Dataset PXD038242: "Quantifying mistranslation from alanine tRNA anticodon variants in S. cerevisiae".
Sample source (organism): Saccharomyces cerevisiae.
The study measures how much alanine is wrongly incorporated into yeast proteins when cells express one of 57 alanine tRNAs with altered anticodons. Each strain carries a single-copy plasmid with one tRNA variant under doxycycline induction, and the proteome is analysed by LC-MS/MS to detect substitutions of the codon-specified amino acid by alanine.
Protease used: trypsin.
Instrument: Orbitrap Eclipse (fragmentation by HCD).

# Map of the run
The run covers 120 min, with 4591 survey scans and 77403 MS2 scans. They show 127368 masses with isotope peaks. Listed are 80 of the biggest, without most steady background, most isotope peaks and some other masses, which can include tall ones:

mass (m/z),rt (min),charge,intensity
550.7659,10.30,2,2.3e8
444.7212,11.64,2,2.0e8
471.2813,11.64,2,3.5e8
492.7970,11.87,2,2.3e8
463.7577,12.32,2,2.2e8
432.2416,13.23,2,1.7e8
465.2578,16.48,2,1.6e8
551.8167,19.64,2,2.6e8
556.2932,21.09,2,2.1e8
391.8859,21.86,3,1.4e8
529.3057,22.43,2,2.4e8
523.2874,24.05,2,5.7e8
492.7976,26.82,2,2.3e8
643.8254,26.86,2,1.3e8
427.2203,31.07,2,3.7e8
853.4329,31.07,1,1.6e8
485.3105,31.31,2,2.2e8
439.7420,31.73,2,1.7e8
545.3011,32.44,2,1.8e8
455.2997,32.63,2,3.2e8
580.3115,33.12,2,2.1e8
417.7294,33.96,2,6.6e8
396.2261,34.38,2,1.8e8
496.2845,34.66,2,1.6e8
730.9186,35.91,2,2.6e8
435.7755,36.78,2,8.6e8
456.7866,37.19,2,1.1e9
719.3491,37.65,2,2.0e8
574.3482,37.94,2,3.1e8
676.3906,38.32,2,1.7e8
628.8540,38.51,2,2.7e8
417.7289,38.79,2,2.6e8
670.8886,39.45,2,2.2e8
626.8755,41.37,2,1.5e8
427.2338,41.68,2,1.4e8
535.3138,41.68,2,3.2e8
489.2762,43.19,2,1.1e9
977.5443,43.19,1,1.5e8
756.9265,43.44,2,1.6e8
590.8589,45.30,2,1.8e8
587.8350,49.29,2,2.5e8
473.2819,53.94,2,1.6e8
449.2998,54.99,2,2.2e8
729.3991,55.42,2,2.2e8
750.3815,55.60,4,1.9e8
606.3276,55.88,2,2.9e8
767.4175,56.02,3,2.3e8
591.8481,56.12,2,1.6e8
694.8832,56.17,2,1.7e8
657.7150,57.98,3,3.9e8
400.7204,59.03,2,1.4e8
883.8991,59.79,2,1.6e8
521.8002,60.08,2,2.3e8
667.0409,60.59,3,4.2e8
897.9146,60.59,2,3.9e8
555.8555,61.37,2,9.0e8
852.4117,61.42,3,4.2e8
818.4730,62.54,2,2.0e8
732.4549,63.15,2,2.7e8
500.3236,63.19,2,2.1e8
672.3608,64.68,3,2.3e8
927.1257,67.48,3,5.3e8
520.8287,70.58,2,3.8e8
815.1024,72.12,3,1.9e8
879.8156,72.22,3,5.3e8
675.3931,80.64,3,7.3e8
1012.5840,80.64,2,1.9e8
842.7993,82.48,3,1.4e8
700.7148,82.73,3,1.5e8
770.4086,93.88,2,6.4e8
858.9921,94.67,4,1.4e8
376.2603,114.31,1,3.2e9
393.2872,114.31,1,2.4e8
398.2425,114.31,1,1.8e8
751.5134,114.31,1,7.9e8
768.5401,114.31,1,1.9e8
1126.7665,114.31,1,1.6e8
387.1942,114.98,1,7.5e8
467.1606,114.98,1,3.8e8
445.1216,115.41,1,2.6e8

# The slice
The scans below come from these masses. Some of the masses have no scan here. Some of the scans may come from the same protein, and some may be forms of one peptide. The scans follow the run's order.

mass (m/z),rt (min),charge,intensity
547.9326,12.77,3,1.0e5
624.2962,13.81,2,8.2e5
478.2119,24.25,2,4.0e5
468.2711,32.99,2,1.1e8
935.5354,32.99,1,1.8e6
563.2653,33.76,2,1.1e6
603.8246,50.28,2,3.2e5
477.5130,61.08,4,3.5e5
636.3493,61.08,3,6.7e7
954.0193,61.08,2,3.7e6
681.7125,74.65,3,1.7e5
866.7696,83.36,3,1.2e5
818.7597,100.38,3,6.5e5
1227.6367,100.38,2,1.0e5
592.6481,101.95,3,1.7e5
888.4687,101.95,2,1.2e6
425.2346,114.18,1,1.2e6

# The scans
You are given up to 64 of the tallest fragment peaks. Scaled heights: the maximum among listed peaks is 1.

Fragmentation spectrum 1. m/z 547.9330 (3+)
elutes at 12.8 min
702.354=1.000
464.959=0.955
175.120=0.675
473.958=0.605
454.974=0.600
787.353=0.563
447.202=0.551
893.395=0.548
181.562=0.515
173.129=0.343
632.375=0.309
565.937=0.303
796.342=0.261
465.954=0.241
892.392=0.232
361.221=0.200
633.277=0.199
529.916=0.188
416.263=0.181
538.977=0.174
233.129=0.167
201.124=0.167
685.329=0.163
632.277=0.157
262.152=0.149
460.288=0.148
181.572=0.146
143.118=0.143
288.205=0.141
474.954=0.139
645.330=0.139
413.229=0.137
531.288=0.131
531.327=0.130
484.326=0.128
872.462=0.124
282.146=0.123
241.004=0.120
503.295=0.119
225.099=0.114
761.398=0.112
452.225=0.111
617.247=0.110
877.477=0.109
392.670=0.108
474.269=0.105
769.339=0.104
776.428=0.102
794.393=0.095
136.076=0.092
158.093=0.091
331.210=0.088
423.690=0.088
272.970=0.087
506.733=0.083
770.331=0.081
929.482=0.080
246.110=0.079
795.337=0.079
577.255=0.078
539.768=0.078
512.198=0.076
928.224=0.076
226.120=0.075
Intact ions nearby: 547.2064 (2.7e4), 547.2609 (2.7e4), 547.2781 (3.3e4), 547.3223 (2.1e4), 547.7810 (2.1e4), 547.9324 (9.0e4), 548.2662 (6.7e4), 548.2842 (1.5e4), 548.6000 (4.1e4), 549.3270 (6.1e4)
First choice: AVSHGC(cam)TGK(ac)GNDQIR - 0.99
Protein: Argininosuccinate synthase (ARG1, P22768)
Peak annotations: 702.354: y6, 175.120: y1, 416.263: y3, 685.329: y6-NH3, 143.118: a2, 288.205: y2, 645.330: y5, 531.288: y4, 872.462: y7, 452.225: b5, 158.093: y1-NH3, 770.331: b8, 929.482: y8

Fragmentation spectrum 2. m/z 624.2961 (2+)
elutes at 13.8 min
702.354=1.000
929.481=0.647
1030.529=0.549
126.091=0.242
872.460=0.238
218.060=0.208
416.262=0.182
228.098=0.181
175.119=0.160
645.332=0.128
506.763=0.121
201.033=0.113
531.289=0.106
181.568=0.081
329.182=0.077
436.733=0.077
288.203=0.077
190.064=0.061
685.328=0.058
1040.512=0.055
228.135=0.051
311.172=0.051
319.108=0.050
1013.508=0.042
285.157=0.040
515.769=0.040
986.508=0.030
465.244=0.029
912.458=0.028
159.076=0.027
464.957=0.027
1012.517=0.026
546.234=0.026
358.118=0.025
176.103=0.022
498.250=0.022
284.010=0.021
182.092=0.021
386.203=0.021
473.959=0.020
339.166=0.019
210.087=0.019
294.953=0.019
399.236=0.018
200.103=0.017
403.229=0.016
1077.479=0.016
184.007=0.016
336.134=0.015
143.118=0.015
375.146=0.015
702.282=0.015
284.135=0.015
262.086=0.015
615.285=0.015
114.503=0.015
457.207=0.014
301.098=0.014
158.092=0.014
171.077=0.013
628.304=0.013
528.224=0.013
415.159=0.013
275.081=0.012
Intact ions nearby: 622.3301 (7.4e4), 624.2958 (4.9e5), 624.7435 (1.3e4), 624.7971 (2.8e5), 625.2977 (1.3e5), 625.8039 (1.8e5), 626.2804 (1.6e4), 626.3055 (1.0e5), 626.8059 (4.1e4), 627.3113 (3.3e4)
Relative to scan 1, the neutral mass is about 394.20 Da lighter. Shared peaks include scan 1's y1, y2, y3, y4, y5, y6, y7 and y8.
First choice: GC(cam)TGK(ac)GNDQIR - 0.99
Protein: Argininosuccinate synthase (ARG1, P22768)
Peak annotations: 702.354: y6, 929.481: y8, 1030.529: y9, 126.091: immonium K(ac)-NH3, 872.460: y7, 218.060: b2, 416.262: y3, 175.119: y1, 645.332: y5, 506.763: y9-H2O++, 531.289: y4, 329.182: internal-TGK(ac), 436.733: y7++, 288.203: y2, 190.064: a2, 685.328: y6-NH3, 228.135: internal-GK(ac), 311.172: internal-TGK(ac)-H2O, 319.108: b3, 1013.508: y9-NH3, 285.157: internal-GK(ac)G, 515.769: y9++, 465.244: y8++, 912.458: y8-NH3, 159.076: internal-TG, 1012.517: y9-H2O, 546.234: b5, 358.118: b4-H2O, 386.203: internal-TGK(ac)G, 399.236: y3-NH3, 143.118: immonium K(ac), 262.086: internal-C(cam)T, 615.285: prec-H2O++, 457.207: internal-K(ac)GND, 301.098: b3-H2O, 158.092: y1-NH3, 628.304: y5-NH3, 528.224: b5-H2O, 415.159: internal-GNDQ

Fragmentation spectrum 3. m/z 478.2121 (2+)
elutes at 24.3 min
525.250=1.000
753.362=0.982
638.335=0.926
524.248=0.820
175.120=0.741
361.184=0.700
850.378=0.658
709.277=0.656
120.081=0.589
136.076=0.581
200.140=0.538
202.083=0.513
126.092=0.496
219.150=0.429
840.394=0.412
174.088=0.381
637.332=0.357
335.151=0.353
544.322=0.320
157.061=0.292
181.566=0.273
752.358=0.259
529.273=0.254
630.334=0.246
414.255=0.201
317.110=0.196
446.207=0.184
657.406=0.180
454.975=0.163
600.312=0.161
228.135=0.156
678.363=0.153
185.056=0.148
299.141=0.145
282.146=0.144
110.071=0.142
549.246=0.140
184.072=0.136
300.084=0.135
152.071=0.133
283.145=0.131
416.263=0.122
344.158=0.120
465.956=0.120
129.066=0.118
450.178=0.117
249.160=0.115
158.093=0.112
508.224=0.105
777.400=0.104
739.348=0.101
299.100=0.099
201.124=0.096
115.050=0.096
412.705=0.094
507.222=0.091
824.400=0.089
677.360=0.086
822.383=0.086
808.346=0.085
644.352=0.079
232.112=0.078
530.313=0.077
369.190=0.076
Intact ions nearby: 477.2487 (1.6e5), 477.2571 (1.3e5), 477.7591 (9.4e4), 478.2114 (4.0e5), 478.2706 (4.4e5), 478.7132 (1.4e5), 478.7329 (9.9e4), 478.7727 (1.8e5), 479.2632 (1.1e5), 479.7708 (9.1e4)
First choice: FVC(cam)VDC(cam)R - 0.99
Protein: Argininosuccinate synthase (ARG1, P22768)
Peak annotations: 175.120: y1, 709.277: y5, 120.081: immonium F, 219.150: a2, 335.151: y2, 549.246: y4, 450.178: y3, 158.093: y1-NH3, 808.346: y6

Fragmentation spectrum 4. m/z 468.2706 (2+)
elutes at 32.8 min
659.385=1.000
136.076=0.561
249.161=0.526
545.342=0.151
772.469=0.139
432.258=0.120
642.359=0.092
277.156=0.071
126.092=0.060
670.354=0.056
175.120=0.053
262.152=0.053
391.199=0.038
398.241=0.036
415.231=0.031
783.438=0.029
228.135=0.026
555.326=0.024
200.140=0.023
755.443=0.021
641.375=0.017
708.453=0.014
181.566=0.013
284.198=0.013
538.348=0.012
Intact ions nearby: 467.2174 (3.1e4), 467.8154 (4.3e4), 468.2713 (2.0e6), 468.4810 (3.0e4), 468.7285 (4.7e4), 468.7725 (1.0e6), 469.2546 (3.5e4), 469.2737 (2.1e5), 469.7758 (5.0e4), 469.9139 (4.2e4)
First choice: YINLK(ac)SR - 0.99
Protein: Argininosuccinate synthase (ARG1, P22768)
Peak annotations: 659.385: y5, 136.076: immonium Y, 249.161: a2, 545.342: y4, 772.469: y6, 432.258: y3, 642.359: y5-NH3, 277.156: b2, 126.092: immonium K(ac)-NH3, 175.120: y1, 262.152: y2, 391.199: b3, 398.241: internal-NLK(ac), 415.231: y3-NH3, 228.135: internal-IN, 200.140: internal-IN-CO, 755.443: y6-NH3, 641.375: y5-H2O, 284.198: internal-LK(ac)

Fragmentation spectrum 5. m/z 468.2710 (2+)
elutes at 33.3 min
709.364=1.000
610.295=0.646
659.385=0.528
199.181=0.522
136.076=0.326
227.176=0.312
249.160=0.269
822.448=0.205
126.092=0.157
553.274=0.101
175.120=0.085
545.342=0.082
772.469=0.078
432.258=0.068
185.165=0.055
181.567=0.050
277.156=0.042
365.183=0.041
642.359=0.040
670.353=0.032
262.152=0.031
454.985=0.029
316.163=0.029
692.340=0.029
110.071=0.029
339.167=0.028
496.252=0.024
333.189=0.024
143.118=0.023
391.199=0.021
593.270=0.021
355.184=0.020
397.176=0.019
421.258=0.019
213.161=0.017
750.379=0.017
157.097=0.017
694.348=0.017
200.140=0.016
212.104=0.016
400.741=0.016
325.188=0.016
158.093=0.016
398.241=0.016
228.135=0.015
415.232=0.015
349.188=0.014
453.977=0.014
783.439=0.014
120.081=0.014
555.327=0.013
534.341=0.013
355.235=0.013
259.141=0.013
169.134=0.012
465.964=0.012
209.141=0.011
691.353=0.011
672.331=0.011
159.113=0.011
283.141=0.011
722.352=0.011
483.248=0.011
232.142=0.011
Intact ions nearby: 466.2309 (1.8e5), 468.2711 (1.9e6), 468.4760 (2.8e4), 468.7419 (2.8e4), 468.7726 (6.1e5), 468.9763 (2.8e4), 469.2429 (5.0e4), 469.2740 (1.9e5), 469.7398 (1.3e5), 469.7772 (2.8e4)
Same precursor as scan 4. Recurring here: scan 4's b2, b3, y1, y2, y3, y4, y5 and y6.
First choice: YINLK(ac)SR - 0.99
Protein: Argininosuccinate synthase (ARG1, P22768)
Peak annotations: 659.385: y5, 136.076: immonium Y, 249.160: a2, 126.092: immonium K(ac)-NH3, 175.120: y1, 545.342: y4, 772.469: y6, 432.258: y3, 277.156: b2, 642.359: y5-NH3, 262.152: y2, 143.118: immonium K(ac), 391.199: b3, 158.093: y1-NH3, 398.241: internal-NLK(ac), 415.232: y3-NH3

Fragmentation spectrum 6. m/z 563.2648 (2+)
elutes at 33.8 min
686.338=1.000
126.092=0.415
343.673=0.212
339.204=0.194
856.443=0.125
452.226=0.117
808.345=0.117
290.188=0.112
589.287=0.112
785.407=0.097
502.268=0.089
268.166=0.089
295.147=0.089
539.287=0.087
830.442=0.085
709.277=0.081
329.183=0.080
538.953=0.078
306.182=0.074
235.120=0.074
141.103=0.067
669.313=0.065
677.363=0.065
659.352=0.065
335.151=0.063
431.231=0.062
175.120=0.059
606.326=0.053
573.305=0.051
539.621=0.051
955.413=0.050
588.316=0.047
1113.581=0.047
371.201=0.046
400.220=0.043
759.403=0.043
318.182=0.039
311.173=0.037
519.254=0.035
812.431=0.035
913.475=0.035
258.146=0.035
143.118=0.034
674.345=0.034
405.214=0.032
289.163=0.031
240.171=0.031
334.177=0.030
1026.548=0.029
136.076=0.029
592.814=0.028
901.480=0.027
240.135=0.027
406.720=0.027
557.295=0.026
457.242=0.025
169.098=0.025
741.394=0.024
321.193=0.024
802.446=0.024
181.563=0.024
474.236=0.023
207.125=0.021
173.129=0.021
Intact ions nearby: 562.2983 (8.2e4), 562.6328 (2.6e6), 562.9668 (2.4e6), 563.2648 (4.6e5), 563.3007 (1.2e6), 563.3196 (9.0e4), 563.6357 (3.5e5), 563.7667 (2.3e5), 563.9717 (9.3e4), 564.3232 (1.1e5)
Against scan 3, the neutral mass is about 170.11 Da heavier. The peaks in common include scan 3's y1, y2, y5 and y6.
First choice: K(ac)FVC(cam)VDC(cam)R - 0.75
Protein: Argininosuccinate synthase (ARG1, P22768), if the peptide is right
Peak annotations: 126.092: immonium K(ac)-NH3, 808.345: y6, 290.188: a2, 709.277: y5, 335.151: y2, 175.120: y1, 955.413: y7, 400.220: b3-NH3, 318.182: b2, 143.118: a1

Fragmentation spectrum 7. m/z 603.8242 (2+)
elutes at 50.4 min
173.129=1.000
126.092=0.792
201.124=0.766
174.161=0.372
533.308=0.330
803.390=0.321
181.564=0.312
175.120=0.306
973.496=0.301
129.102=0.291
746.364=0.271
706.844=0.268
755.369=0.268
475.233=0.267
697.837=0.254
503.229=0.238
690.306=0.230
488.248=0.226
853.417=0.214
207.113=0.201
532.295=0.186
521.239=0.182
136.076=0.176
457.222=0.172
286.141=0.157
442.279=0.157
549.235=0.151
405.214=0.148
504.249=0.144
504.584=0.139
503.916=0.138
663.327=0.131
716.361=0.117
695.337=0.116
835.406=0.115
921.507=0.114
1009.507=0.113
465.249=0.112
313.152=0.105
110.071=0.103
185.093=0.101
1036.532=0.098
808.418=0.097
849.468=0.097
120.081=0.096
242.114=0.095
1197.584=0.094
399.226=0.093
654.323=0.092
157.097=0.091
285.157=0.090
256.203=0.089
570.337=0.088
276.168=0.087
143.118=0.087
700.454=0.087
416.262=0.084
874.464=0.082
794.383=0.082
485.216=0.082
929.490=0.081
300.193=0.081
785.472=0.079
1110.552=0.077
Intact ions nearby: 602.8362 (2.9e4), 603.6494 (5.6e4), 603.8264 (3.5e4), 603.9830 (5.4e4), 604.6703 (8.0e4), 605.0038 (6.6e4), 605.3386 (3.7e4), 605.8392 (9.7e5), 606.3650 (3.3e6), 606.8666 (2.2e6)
First choice: K(ac)DLLDYAAQK - 0.90
Protein: Argininosuccinate synthase (ARG1, P22768)
Peak annotations: 126.092: immonium K(ac)-NH3, 129.102: y1-H2O, 136.076: immonium Y, 286.141: b2, 695.337: y6, 921.507: y8, 1036.532: y9, 808.418: y7, 399.226: b3, 143.118: a1

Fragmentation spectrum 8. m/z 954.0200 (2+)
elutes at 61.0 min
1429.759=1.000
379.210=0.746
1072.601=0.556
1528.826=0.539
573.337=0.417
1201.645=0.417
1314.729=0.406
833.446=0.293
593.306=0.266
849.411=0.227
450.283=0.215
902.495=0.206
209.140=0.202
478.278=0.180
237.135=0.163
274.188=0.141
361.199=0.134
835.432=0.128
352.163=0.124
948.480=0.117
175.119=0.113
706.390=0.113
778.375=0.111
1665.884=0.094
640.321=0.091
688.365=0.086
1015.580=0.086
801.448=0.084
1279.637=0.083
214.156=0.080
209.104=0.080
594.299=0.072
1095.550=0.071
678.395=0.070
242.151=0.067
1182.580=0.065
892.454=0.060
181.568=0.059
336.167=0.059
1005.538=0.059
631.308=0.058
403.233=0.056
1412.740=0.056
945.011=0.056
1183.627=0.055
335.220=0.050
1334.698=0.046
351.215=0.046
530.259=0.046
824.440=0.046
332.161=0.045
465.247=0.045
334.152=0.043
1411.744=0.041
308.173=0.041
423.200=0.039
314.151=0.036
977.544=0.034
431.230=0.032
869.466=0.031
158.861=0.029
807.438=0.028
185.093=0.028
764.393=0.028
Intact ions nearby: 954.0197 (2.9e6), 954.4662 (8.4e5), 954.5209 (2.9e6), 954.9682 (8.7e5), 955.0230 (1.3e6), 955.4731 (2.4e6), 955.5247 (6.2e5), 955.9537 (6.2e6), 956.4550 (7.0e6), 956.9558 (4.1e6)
First choice: K(ac)AHVDLEGLTLDK(ac)EVR - 0.90
Protein: Argininosuccinate synthase (ARG1, P22768)
Peak annotations: 1429.759: y12, 379.210: b3, 1072.601: y9, 1528.826: y13, 573.337: y4, 1201.645: y10, 1314.729: y11, 833.446: y14++, 593.306: b5, 450.283: a4, 902.495: y7, 209.140: internal-HV-CO, 478.278: b4, 237.135: internal-HV, 274.188: y2, 361.199: b3-H2O, 835.432: b7, 352.163: internal-HVD, 175.119: y1, 706.390: b6, 1665.884: y14, 688.365: y5, 1015.580: y8, 801.448: y6, 214.156: a2, 209.104: internal-AH, 678.395: a6, 242.151: b2, 892.454: b8, 1005.538: b9, 403.233: y3, 1412.740: y12-NH3, 945.011: prec-H2O++, 1183.627: y10-H2O, 1334.698: b12, 351.215: a3, 824.440: y14-H2O++, 465.247: internal-HVDL, 1411.744: y12-H2O, 308.173: internal-AHV, 423.200: internal-AHVD, 977.544: a9, 807.438: a7

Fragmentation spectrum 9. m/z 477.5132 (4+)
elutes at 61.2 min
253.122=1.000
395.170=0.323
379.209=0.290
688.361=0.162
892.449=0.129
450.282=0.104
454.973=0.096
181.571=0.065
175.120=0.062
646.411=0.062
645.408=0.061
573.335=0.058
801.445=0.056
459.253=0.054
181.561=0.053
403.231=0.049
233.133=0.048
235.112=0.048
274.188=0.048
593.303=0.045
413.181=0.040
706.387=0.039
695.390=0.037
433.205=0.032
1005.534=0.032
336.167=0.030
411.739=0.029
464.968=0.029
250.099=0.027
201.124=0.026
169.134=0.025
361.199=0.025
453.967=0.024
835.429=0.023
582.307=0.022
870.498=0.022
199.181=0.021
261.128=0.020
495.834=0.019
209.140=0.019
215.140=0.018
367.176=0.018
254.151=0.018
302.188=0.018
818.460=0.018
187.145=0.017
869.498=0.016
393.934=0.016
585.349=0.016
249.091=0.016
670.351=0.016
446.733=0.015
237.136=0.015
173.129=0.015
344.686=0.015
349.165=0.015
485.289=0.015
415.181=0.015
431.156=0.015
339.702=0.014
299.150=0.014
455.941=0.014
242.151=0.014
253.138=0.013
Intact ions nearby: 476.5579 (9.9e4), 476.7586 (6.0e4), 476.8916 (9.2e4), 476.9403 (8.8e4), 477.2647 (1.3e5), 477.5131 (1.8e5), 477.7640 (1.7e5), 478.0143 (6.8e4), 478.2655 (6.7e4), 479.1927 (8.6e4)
The same neutral mass as scan 8, in a different charge state and at about the same time. The peaks in common include that scan's b8, b9, y1, y2, y3, y4, y5 and y6.
First choice: K(ac)AHVDLEGLTLDK(ac)EVR - 0.90
Protein: Argininosuccinate synthase (ARG1, P22768)
Peak annotations: 379.209: b3, 688.361: y5, 892.449: b8, 175.120: y1, 573.335: y4, 801.445: y6, 403.231: y3, 274.188: y2, 593.303: b5, 706.387: b6, 1005.534: b9, 336.167: y5-NH3++, 361.199: b3-H2O, 835.429: b7, 670.351: y5-H2O, 446.733: b8++, 344.686: y5++, 415.181: internal-DK(ac)E, 242.151: b2

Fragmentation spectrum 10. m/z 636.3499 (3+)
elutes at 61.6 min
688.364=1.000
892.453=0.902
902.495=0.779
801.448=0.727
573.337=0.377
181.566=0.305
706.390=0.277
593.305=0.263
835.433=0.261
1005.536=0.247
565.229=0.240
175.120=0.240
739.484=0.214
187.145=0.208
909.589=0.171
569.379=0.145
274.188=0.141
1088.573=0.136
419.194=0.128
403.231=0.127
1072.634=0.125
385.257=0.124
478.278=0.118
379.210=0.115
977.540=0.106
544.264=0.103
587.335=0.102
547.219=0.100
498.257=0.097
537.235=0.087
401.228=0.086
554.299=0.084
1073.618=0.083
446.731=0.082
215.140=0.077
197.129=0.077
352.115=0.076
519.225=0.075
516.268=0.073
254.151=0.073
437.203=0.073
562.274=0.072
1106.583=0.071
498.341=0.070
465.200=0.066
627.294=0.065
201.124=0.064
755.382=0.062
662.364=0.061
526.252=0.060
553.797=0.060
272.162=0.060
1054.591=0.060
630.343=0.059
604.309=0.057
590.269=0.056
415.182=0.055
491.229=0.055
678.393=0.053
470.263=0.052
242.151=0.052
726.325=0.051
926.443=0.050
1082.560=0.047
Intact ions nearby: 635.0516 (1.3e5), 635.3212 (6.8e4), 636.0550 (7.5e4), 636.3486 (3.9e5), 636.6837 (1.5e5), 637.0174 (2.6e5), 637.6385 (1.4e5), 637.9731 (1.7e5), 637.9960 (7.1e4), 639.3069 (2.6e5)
The same neutral mass as scan 8, at another charge. Shared peaks include that scan's b9, y1, y2, y3, y4, y5, y6 and y7.
First choice: K(ac)AHVDLEGLTLDK(ac)EVR - 0.90
Protein: Argininosuccinate synthase (ARG1, P22768)
Peak annotations: 688.364: y5, 892.453: b8, 902.495: y7, 801.448: y6, 573.337: y4, 706.390: b6, 593.305: b5, 835.433: b7, 1005.536: b9, 175.120: y1, 187.145: internal-LT-CO, 274.188: y2, 1088.573: b10-H2O, 403.231: y3, 478.278: b4, 379.210: b3, 977.540: a9, 401.228: y6++, 446.731: b8++, 215.140: internal-LT, 197.129: internal-LT-H2O, 254.151: internal-GLT-H2O, 1106.583: b10, 553.797: b10++, 272.162: internal-GLT, 1054.591: y9-H2O, 630.343: prec-H2O+++, 415.182: internal-DK(ac)E, 678.393: a6, 242.151: b2

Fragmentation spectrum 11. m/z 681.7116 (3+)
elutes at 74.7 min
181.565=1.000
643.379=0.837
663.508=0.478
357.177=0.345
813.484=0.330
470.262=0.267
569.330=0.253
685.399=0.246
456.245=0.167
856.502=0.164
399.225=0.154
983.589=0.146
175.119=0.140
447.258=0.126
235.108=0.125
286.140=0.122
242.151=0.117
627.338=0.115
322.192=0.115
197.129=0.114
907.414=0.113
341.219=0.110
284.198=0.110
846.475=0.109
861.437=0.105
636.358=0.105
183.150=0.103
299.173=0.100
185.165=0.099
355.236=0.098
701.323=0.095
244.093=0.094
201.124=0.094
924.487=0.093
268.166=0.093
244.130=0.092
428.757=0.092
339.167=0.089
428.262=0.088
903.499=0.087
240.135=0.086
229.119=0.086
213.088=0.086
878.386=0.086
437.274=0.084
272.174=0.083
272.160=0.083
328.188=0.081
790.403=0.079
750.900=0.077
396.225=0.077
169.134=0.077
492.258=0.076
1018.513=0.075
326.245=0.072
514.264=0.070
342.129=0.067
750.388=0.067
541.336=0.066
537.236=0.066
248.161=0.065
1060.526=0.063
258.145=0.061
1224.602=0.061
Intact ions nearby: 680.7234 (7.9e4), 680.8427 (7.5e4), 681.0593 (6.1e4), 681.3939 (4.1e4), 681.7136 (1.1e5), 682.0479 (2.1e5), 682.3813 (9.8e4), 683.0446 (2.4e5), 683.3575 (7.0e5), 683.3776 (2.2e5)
First choice: K(ac)DLLDYAAQK(ac)GIPVAQTK - 0.90
Protein: Argininosuccinate synthase (ARG1, P22768)
Peak annotations: 643.379: y6, 813.484: y8, 399.225: b3, 983.589: y9, 447.258: y4, 286.140: b2, 627.338: b5, 322.192: y6++, 341.219: internal-K(ac)GI, 861.437: b7, 299.173: internal-VAQ, 268.166: internal-GIP, 790.403: b6, 396.225: internal-PVAQ, 248.161: y2, 1060.526: b9, 258.145: a2

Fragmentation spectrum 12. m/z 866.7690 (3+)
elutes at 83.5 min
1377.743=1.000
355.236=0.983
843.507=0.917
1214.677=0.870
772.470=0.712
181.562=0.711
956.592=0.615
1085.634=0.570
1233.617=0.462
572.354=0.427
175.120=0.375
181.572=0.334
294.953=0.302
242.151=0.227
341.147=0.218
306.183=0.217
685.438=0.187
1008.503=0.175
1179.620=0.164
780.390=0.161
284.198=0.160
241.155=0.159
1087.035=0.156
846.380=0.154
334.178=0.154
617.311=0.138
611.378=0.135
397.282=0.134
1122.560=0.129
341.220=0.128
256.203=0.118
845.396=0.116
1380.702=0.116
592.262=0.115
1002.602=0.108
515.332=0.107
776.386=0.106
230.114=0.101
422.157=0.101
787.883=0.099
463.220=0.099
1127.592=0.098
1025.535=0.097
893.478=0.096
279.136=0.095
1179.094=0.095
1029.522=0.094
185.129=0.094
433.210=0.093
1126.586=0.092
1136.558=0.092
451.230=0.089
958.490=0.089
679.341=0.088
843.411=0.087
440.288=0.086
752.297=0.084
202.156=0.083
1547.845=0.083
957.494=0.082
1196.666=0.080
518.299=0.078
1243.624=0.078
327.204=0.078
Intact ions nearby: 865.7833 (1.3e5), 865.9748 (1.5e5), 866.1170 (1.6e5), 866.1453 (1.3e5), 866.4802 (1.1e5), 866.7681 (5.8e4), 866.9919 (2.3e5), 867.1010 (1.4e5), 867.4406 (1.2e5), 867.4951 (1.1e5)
First choice: K(ac)LIVDPMDAPDQPQDLTIDFER - 0.99
Protein: Argininosuccinate synthase (ARG1, P22768)
Peak annotations: 1233.617: y10, 175.120: y1, 1008.503: y8, 780.390: y6, 284.198: b2, 617.311: y10++, 611.378: b5, 397.282: b3, 256.203: a2, 1025.535: b9, 893.478: y7, 1136.558: y9, 451.230: y3, 679.341: y5

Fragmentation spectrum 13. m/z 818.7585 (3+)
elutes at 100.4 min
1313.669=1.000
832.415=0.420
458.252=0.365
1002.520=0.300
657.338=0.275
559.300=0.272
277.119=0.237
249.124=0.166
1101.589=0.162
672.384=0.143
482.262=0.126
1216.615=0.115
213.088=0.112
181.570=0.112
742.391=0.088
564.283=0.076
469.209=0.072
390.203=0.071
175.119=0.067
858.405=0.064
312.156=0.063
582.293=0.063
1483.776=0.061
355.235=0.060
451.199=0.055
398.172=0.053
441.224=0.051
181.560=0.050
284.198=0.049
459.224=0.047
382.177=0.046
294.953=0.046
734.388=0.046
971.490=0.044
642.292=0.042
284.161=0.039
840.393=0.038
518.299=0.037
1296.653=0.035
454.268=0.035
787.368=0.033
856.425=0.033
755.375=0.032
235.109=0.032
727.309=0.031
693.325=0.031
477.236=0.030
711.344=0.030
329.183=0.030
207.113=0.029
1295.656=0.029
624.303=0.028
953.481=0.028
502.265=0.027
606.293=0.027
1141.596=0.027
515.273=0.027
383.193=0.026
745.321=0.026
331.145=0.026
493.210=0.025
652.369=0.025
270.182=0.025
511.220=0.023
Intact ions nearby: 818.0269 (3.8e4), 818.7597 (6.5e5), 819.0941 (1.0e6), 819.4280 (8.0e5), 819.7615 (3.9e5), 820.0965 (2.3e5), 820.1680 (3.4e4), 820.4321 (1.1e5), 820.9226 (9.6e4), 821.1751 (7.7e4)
First choice: FELSFYALK(ac)PDVK(ac)C(cam)ITPWR - 0.90
Protein: Argininosuccinate synthase (ARG1, P22768)
Peak annotations: 1313.669: y10, 832.415: y6, 458.252: y3, 1002.520: y7, 657.338: y10++, 559.300: y4, 277.119: b2, 249.124: a2, 1101.589: y8, 672.384: y5, 482.262: internal-K(ac)PDV, 1216.615: y9, 213.088: internal-PD, 742.391: y11++, 469.209: internal-SFYA, 390.203: b3, 175.119: y1, 858.405: b7, 312.156: internal-PDV, 1483.776: y11, 355.235: internal-ALK(ac), 398.172: internal-SFY, 441.224: y3-NH3, 284.198: internal-LK(ac), 459.224: b4-H2O, 382.177: internal-FYA, 971.490: b8, 642.292: internal-PDVK(ac)C(cam), 840.393: b7-H2O, 518.299: internal-YALK(ac), 1296.653: y10-NH3, 787.368: b6, 755.375: internal-PDVK(ac)C(cam)I, 235.109: internal-SF, 477.236: b4, 207.113: internal-SF-CO, 1295.656: y10-H2O, 624.303: b5, 953.481: b8-H2O, 606.293: b5-H2O, 1141.596: b9, 383.193: internal-K(ac)PD, 331.145: internal-K(ac)C(cam), 270.182: internal-VK(ac)

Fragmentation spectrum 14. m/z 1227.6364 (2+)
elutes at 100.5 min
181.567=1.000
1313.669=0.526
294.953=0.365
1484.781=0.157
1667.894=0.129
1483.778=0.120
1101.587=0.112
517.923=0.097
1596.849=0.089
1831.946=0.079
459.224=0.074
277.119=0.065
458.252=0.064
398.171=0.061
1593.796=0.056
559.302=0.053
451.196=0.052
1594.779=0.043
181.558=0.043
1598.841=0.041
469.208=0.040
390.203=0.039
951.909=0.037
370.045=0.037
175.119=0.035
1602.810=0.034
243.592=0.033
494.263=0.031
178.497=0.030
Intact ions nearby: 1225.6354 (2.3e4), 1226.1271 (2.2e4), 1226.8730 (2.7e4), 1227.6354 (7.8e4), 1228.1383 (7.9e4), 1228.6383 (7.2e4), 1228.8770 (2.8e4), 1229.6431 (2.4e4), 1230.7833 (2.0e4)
Same neutral mass as scan 13, in a different charge state and at about the same time. The peaks in common include scan 13's b2, b3, y1, y3, y4, y8, y10 and y11.
First choice: FELSFYALK(ac)PDVK(ac)C(cam)ITPWR - 0.90
Protein: Argininosuccinate synthase (ARG1, P22768)
Peak annotations: 1313.669: y10, 1484.781: y11 iso1, 1667.894: y13, 1483.778: y11, 1101.587: y8, 1596.849: y12, 459.224: b4-H2O, 277.119: b2, 458.252: y3, 398.171: internal-SFY, 559.302: y4, 469.208: internal-SFYA, 390.203: b3, 175.119: y1

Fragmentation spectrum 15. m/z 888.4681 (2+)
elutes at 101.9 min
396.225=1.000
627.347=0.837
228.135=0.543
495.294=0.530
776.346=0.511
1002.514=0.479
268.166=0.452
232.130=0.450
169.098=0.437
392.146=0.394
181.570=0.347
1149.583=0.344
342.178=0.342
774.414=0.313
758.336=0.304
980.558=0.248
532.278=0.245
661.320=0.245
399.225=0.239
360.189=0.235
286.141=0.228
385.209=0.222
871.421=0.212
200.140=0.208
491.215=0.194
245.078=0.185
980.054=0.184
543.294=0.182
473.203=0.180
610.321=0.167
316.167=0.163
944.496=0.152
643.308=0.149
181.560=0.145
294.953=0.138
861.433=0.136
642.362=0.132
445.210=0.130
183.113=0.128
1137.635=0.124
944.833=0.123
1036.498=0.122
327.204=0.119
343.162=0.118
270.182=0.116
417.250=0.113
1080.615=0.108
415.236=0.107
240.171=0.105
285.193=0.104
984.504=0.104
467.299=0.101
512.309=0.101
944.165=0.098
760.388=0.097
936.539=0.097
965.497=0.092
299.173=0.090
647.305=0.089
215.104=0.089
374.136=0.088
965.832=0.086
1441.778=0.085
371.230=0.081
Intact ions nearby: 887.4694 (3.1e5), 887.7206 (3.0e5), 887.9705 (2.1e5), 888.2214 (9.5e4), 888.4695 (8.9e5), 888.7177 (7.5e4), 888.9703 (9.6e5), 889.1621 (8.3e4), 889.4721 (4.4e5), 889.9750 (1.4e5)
First choice: EDFVK(ac)DILFPAVQVN - 0.99
Protein: Argininosuccinate synthase (ARG1, P22768)
Peak annotations: 396.225: internal-PAVQ, 627.347: y6, 228.135: internal-VQ, 495.294: internal-PAVQV, 776.346: b6, 1002.514: b8, 268.166: internal-PAV, 232.130: y2, 169.098: internal-PA, 392.146: b3, 1149.583: b9, 342.178: y3-H2O, 774.414: y7, 758.336: b6-H2O, 532.278: internal-DFVK(ac), 661.320: b5, 399.225: internal-K(ac)DI, 360.189: y3, 286.141: internal-K(ac)D, 385.209: internal-VK(ac)D, 871.421: b7-H2O, 200.140: internal-VQ-CO, 491.215: b4, 245.078: b2, 473.203: b4-H2O, 610.321: y6-NH3, 316.167: internal-FPA, 643.308: b5-H2O, 327.204: internal-VQV, 343.162: y3-NH3, 270.182: internal-VK(ac), 417.250: internal-FVK(ac), 415.236: internal-FPAV, 984.504: b8-H2O, 512.309: internal-K(ac)DIL, 299.173: internal-AVQ, 215.104: y2-NH3, 374.136: b3-H2O

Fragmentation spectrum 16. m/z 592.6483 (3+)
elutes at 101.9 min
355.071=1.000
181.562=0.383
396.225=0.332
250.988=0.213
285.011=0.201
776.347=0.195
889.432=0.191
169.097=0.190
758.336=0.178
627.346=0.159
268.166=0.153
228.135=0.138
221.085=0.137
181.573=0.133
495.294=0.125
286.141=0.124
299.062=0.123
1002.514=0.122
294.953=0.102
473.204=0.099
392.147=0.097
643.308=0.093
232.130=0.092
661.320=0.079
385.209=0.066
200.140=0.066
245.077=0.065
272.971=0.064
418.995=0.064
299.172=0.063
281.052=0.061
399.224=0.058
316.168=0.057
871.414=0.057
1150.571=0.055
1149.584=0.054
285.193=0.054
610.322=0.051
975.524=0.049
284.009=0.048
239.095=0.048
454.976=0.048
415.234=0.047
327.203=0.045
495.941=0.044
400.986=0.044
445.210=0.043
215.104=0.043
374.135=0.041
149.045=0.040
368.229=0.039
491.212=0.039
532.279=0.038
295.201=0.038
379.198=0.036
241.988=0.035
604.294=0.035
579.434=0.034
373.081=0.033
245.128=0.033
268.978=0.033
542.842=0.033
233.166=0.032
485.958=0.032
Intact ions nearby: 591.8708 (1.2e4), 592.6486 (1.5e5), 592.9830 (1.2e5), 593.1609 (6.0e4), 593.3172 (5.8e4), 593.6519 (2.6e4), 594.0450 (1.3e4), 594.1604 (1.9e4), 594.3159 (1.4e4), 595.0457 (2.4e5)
The same neutral mass as scan 15, at another charge and at about the same time. Recurring here: scan 15's b3, b4, b5, b6, b8, b9, y2 and y6.
First choice: EDFVK(ac)DILFPAVQVN - 0.99
Protein: Argininosuccinate synthase (ARG1, P22768)
Peak annotations: 396.225: internal-PAVQ, 776.347: b6, 889.432: b7, 758.336: b6-H2O, 627.346: y6, 268.166: internal-PAV, 495.294: internal-PAVQV, 1002.514: b8, 473.204: b4-H2O, 392.147: b3, 643.308: b5-H2O, 232.130: y2, 661.320: b5, 385.209: internal-VK(ac)D, 245.077: b2, 299.172: internal-AVQ, 399.224: internal-K(ac)DI, 316.168: internal-FPA, 871.414: b7-H2O, 1149.584: b9, 610.322: y6-NH3, 415.234: internal-FPAV, 327.203: internal-VQV, 215.104: y2-NH3, 374.135: b3-H2O, 491.212: b4, 532.279: internal-DFVK(ac)

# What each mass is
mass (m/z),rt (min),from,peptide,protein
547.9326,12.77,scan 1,AVSHGC(cam)TGK(ac)GNDQIR,ARG1
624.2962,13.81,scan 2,GC(cam)TGK(ac)GNDQIR,ARG1
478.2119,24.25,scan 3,FVC(cam)VDC(cam)R,ARG1
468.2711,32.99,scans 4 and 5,YINLK(ac)SR,ARG1
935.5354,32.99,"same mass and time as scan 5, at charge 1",YINLK(ac)SR,ARG1
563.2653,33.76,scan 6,K(ac)FVC(cam)VDC(cam)R (uncertain),"ARG1, if the peptide is right"
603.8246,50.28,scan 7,K(ac)DLLDYAAQK,ARG1
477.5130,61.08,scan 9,K(ac)AHVDLEGLTLDK(ac)EVR,ARG1
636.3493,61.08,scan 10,K(ac)AHVDLEGLTLDK(ac)EVR,ARG1
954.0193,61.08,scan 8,K(ac)AHVDLEGLTLDK(ac)EVR,ARG1
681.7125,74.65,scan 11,K(ac)DLLDYAAQK(ac)GIPVAQTK,ARG1
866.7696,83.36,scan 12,K(ac)LIVDPMDAPDQPQDLTIDFER,ARG1
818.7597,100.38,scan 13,FELSFYALK(ac)PDVK(ac)C(cam)ITPWR,ARG1
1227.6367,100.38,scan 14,FELSFYALK(ac)PDVK(ac)C(cam)ITPWR,ARG1
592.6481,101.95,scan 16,EDFVK(ac)DILFPAVQVN,ARG1
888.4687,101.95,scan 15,EDFVK(ac)DILFPAVQVN,ARG1
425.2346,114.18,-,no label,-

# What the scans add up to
- Scans 1, 2, 3, 4, 5, 7, 8, 9, 10, 11, 12, 13, 14, 15 and 16: 10 peptides of Argininosuccinate synthase (ARG1, P22768). These scans cover residues 58-79, 112-145, 157-174, 207-228, 276-282 and 295-310 of its 420 residues. Scan 6 may belong here too.